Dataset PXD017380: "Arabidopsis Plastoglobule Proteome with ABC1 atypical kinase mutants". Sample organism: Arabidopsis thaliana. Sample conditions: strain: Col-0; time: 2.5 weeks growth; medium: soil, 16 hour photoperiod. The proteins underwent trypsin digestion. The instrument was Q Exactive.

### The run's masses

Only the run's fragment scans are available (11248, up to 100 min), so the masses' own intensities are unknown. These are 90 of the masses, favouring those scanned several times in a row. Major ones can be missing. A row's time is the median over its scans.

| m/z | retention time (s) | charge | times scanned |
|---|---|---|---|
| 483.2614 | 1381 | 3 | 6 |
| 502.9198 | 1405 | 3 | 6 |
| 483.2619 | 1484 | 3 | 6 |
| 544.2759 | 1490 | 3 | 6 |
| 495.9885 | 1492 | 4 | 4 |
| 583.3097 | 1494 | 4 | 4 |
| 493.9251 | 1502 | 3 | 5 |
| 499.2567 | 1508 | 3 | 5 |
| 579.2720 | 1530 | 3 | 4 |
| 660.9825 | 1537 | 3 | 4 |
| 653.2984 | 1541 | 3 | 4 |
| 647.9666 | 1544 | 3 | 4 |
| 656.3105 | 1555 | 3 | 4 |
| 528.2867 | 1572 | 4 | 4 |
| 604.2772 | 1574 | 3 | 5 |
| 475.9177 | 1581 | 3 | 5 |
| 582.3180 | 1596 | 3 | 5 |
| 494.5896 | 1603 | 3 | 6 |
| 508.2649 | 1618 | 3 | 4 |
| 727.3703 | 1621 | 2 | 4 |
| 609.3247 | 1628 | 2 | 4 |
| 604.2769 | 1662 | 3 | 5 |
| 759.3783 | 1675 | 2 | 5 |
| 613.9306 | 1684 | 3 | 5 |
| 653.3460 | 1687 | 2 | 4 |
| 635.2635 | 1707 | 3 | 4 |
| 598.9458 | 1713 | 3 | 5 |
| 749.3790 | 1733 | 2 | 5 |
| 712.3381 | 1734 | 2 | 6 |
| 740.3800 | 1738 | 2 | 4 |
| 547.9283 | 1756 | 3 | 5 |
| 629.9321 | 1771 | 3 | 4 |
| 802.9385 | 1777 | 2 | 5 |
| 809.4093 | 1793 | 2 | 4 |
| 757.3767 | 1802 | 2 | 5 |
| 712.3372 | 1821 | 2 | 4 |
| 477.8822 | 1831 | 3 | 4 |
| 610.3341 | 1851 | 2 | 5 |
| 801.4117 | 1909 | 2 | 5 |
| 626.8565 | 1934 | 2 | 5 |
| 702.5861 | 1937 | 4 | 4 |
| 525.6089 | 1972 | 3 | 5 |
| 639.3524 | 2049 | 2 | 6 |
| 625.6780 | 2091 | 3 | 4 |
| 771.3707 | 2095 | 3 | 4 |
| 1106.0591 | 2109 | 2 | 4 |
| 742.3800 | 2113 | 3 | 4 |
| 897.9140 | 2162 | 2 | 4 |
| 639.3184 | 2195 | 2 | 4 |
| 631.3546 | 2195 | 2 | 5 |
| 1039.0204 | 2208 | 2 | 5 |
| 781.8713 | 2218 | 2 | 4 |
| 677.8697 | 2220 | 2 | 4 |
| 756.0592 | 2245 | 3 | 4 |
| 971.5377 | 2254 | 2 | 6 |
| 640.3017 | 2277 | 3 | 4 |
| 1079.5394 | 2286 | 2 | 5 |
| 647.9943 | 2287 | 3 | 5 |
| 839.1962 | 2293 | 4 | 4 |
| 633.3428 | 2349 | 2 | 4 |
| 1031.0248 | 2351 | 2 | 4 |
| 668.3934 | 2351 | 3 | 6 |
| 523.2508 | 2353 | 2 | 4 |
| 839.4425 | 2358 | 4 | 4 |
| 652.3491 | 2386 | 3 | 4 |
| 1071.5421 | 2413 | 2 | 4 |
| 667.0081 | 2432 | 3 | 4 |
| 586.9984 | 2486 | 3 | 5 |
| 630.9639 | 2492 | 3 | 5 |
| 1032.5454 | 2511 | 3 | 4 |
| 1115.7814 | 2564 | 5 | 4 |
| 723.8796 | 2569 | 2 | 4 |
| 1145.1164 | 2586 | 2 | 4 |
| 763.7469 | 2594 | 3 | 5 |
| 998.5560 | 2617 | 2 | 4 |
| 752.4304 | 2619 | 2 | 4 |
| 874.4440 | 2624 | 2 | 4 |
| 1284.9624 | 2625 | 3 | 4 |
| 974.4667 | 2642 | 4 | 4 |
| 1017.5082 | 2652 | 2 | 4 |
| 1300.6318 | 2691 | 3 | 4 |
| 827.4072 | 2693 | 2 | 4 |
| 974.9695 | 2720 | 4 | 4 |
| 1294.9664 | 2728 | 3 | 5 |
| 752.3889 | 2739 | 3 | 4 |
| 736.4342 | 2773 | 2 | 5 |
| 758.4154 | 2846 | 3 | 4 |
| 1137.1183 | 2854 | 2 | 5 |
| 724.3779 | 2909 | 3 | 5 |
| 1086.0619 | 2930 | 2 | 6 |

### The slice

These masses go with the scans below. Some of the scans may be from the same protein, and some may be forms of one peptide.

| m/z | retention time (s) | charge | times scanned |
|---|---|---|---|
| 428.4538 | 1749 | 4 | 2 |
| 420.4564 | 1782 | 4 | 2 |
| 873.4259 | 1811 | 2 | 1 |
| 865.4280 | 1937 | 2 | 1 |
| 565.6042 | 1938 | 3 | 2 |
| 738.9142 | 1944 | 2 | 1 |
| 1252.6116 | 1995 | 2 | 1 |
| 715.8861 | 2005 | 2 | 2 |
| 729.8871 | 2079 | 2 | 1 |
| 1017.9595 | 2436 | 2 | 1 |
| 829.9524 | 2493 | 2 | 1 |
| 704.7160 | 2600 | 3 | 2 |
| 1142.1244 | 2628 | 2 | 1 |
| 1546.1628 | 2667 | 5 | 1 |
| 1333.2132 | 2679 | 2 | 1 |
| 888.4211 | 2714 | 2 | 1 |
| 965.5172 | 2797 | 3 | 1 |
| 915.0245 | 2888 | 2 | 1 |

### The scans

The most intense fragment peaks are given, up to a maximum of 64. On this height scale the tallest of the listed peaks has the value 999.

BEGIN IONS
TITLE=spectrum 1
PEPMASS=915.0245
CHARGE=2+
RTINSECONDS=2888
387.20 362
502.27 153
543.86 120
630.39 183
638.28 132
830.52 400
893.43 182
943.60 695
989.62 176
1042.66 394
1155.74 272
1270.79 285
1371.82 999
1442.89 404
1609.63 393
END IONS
Identified fragments: 630.39 y5, 830.52 y7, 943.60 y8, 1042.66 y9, 1155.74 y10, 1270.79 y11, 1371.82 y12
Best candidate: EGVTATDLVLTVTQILR
Confidence: 0.90

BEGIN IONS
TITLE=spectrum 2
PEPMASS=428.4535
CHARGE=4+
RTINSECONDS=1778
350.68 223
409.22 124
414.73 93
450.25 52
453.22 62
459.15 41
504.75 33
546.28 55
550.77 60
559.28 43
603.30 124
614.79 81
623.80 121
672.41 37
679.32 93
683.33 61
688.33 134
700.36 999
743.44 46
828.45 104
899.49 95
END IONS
Identified fragments: 350.68 y6^2+, 409.22 y3, 414.73 y7^2+, 450.25 y8^2+, 546.28 y4, 550.77 y9-17^2+, 559.28 y9^2+, 603.30 y5, 614.79 y10-18^2+, 623.80 y10^2+, 679.32 y11-18^2+, 683.33 y6-17, 688.33 y11^2+, 700.36 y6, 828.45 y7, 899.49 y8
Best candidate: TSFEEW(diox)AKPGHFSR
Confidence: 0.90

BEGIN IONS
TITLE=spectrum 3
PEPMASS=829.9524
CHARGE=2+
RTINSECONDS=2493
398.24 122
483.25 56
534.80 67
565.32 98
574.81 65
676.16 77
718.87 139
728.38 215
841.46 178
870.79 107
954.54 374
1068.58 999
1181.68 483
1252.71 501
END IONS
Identified fragments: 534.80 b11^2+, 728.38 b7, 841.46 b8, 954.54 b9, 1068.58 b11, 1181.68 b12, 1252.71 b13
Best candidate: AVGVTHYLLGGIATTW
Confidence: 0.90

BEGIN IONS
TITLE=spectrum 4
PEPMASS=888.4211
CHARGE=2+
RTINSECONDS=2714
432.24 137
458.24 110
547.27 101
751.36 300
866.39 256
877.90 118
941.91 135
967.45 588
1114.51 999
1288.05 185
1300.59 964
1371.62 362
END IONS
Identified fragments: 432.24 y4, 458.24 b5-18, 547.27 y5, 751.36 y7, 866.39 y8, 967.45 y9, 1114.51 y10, 1300.59 y11, 1371.62 y12
Best candidate: GLSFAWFTDGFDDGLK
Confidence: 0.99

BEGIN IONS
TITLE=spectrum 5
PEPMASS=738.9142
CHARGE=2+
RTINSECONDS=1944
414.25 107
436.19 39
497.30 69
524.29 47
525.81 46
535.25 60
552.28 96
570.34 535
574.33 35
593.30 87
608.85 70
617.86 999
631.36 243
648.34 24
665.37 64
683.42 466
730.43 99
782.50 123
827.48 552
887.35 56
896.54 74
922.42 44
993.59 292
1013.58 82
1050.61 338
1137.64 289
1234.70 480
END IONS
Identified fragments: 497.30 y9^2+, 525.81 y10^2+, 552.28 internal PSGPNV, 570.34 y5, 608.85 y12-18^2+, 617.86 y12^2+, 683.42 y6, 782.50 y7, 896.54 y8, 993.59 y9, 1050.61 y10, 1137.64 y11, 1234.70 y12
Best candidate: LEPSGPNVLPLNAR
Confidence: 0.99

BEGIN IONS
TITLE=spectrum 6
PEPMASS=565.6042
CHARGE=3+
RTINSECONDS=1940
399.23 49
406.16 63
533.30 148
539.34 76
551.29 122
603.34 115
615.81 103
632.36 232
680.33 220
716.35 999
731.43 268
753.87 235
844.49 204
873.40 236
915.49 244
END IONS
Identified fragments: 406.16 internal FEE, 551.29 y9^2+, 615.81 y10^2+, 680.33 y11^2+, 716.35 y6, 753.87 y12^2+, 915.49 y8
Best candidate: TSFEEWAKP(ox)GHFSR
Confidence: 0.35
Alternatives: none of these [0.65]

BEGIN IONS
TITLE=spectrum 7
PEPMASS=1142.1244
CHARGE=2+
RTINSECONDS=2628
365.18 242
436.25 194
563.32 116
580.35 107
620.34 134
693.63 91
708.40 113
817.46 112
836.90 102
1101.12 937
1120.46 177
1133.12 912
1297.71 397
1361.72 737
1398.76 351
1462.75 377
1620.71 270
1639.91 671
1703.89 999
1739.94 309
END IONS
Identified fragments: 365.18 b4-17, 563.32 b6-17, 580.35 b6, 620.34 b7-17, 708.40 b8, 817.46 y7, 1133.12 parent-18^2+, 1297.71 y11-64, 1361.72 y11, 1398.76 y12-64, 1462.75 y12, 1639.91 y15-64, 1703.89 y15
Best candidate: QPVGVVGAITPWNFPLAM(ox)ITR
Confidence: 0.90

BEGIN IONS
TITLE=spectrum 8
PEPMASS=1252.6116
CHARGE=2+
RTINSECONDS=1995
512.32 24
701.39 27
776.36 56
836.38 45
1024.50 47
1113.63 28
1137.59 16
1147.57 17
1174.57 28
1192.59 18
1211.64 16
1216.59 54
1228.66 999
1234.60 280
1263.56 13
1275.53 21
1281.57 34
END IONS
Identified fragments: -
Best candidate: unidentified

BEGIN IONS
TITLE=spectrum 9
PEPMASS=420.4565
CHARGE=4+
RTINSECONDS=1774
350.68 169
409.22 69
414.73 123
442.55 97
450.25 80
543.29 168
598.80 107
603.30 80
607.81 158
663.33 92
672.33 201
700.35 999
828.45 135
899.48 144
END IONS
Compared with scan 2, the neutral mass is about 31.99 Da lighter. Shared peaks include that scan's y3, y5, y6, y6^2+, y7, y7^2+, y8 and y8^2+. Moved by the same mass, divided by the ion's charge: that scan's y9^2+ to 543.29, y10^2+ to 607.81, y11^2+ to 672.33.
Identified fragments: 350.68 y6^2+, 409.22 y3, 414.73 y7^2+, 450.25 y8^2+, 543.29 y9^2+, 598.80 y10-18^2+, 603.30 y5, 607.81 y10^2+, 663.33 y11-18^2+, 672.33 y11^2+, 700.35 y6, 828.45 y7, 899.48 y8
Best candidate: TSFEEWAKPGHFSR
Confidence: 0.99

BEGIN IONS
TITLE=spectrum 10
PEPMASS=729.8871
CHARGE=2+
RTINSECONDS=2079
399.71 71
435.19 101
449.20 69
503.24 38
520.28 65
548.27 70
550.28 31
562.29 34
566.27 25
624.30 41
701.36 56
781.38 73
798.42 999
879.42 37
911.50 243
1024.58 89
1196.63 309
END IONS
Identified fragments: 399.71 y7^2+, 435.19 b4, 449.20 internal YGDI, 520.28 a5, 548.27 b5, 624.30 internal PPNLSD, 701.36 y6, 781.38 y7-17, 798.42 y7, 911.50 y8, 1024.58 y9, 1196.63 y11
Best candidate: VYGDIIPPNLSDR
Confidence: 0.90

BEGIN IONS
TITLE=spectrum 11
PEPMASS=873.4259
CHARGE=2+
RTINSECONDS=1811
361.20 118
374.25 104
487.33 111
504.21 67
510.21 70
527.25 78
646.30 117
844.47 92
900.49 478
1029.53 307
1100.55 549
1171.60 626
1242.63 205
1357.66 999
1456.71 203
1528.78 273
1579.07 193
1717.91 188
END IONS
Identified fragments: 374.25 y3, 487.33 y4, 504.21 b5, 527.25 internal PSDLN, 646.30 b7, 900.49 y9, 1029.53 y10, 1100.55 y11, 1171.60 y12, 1242.63 y13, 1357.66 y14, 1456.71 y15
Best candidate: AM(ox)AVDAAAEGGPSDLNLK
Confidence: 0.99

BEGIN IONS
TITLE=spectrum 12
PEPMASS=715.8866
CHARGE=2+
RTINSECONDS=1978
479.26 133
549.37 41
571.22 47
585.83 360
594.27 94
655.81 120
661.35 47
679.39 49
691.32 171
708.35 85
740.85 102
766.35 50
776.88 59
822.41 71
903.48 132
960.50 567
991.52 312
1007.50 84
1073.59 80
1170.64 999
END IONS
Identified fragments: 594.27 y6, 903.48 y9, 960.50 y10, 1073.59 y11, 1170.64 y12
Best candidate: M(ox)IPIGPLVSSSEGK
Confidence: 0.90

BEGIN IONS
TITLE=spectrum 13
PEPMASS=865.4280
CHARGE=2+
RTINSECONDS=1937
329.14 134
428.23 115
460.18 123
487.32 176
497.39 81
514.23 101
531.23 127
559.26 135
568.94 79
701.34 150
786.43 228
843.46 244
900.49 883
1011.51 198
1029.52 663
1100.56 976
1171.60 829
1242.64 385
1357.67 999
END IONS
Relative to scan 11, the neutral mass is about 16.00 Da lighter. Shared peaks include that scan's y4, y9, y10, y11, y12, y13 and y14.
Identified fragments: 487.32 y4, 701.34 b8, 786.43 y7, 843.46 y8, 900.49 y9, 1011.51 y10-18, 1029.52 y10, 1100.56 y11, 1171.60 y12, 1242.64 y13, 1357.67 y14
Best candidate: AMAVDAAAEGGPSDLNLK
Confidence: 0.99

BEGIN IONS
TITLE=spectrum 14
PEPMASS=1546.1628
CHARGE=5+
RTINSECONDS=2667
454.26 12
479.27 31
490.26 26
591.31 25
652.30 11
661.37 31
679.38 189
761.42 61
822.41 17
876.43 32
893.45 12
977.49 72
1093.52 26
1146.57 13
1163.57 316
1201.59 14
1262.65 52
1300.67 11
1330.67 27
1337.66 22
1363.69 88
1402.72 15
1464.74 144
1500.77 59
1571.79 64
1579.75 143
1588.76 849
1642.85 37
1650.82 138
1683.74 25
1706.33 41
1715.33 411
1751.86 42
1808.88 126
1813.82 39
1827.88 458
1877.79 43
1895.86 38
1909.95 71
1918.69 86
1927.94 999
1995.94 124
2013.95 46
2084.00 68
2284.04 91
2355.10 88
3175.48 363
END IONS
Identified fragments: -
Best candidate: unassigned

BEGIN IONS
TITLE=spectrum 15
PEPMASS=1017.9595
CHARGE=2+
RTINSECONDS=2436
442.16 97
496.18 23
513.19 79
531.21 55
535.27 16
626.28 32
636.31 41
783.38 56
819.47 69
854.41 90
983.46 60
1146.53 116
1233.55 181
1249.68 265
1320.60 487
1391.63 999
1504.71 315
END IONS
Identified fragments: 442.16 b4-18, 513.19 b5-18, 531.21 b5, 535.27 y4, 626.28 b6-18, 636.31 y5, 783.38 y6, 854.41 y7, 983.46 y8, 1146.53 y9, 1233.55 y10, 1320.60 y11, 1391.63 y12, 1504.71 y13
Best candidate: ETNDAIASSYEAFTSWSR
Confidence: 0.99

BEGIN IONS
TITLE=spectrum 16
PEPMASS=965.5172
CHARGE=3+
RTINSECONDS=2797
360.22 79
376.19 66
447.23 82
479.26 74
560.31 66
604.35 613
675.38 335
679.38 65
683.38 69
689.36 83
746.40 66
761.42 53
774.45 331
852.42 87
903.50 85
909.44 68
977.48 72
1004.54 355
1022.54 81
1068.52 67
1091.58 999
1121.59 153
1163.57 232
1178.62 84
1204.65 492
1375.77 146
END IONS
Identified fragments: 360.22 y4, 376.19 b3, 447.23 b4, 560.31 b5, 604.35 y6, 675.38 y7, 679.38 y14-17^2+, 689.36 b6, 774.45 y8, 852.42 b7, 903.50 y9, 909.44 b8, 1004.54 y10, 1022.54 b9, 1091.58 y11, 1121.59 b10, 1178.62 b11, 1204.65 y12
Best candidate: VFEALEYGLVGVNEGLISTEVAPFGGVK
Confidence: 0.99

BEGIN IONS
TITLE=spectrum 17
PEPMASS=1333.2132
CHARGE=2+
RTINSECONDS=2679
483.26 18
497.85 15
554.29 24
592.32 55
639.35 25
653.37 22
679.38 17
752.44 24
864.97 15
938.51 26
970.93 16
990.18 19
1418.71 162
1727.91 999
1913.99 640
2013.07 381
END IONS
Identified fragments: 483.26 internal PSAQV, 554.29 b6, 592.32 y6, 653.37 b7, 752.44 b8, 938.51 b9, 1418.71 y14, 1727.91 y17, 1913.99 y18, 2013.07 y19
Best candidate: IGPSAQVVWPIVGQEILNGDVGGGFR
Confidence: 0.60
Alternatives: none of these [0.40]

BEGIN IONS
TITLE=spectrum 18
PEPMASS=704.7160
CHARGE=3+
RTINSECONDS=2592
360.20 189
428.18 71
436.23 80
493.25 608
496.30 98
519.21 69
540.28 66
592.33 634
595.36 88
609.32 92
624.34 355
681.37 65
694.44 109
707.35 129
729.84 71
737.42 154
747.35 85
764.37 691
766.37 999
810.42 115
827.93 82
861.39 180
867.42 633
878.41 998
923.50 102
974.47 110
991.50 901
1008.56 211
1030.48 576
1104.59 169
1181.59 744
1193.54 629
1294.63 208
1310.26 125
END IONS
Identified fragments: 436.23 y4, 493.25 y5, 496.30 internal VWPI, 592.33 y6, 595.36 b5, 624.34 internal PIVGQE, 694.44 b6, 707.35 y7, 747.35 y8-17, 764.37 y8, 861.39 y9-17, 878.41 y9, 974.47 y10-17, 991.50 y10, 1008.56 b9, 1104.59 y11
Best candidate: VVWPIVGQEILNGDVGGGFR
Confidence: 0.99

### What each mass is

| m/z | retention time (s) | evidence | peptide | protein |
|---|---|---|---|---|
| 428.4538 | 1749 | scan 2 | TSFEEW(diox)AKPGHFSR | psaA |
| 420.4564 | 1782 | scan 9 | TSFEEWAKPGHFSR | psaA |
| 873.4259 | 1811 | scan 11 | AM(ox)AVDAAAEGGPSDLNLK | UGT75C1 |
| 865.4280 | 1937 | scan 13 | AMAVDAAAEGGPSDLNLK | UGT75C1 |
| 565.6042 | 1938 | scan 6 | TSFEEWAKP(ox)GHFSR (only a guess) | psaA, if the peptide is right |
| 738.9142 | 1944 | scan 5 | LEPSGPNVLPLNAR | NDC1 |
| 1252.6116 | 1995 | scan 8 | not assigned | - |
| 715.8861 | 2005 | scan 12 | M(ox)IPIGPLVSSSEGK | UGT75C1 |
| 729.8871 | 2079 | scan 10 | VYGDIIPPNLSDR | ALDH5F1 |
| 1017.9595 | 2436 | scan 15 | ETNDAIASSYEAFTSWSR | ALDH5F1 |
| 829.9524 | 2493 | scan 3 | AVGVTHYLLGGIATTW | psaA |
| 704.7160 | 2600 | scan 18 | VVWPIVGQEILNGDVGGGFR | psaA |
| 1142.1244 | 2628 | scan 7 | QPVGVVGAITPWNFPLAM(ox)ITR | ALDH5F1 |
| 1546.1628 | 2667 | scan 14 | not assigned | - |
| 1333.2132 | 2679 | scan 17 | IGPSAQVVWPIVGQEILNGDVGGGFR (uncertain) | psaA, if the peptide is right |
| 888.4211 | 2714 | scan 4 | GLSFAWFTDGFDDGLK | UGT75C1 |
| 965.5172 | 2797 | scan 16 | VFEALEYGLVGVNEGLISTEVAPFGGVK | ALDH5F1 |
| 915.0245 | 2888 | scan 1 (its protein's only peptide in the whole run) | EGVTATDLVLTVTQILR | ACO2 (rests on one peptide) |

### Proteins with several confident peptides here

- Scans 2, 3, 9 and 18: 3 peptides of Photosystem I P700 chlorophyll a apoprotein A1 (psaA, P56766). These scans cover residues 21-34, 114-133 and 724-739 of its 750 residues. Scans 6 and 17 may belong here too.
- Scans 4, 11, 12 and 13: 3 peptides of UDP-glycosyltransferase 75C1 (UGT75C1, Q0WW21). These scans cover residues 62-77, 234-247 and 432-449 of its 456 residues.
- Scans 7, 10, 15 and 16: 4 peptides of Succinate-semialdehyde dehydrogenase, mitochondrial (ALDH5F1, Q9SAK4). These scans cover residues 91-108, 168-180, 187-207 and 471-498 of its 528 residues.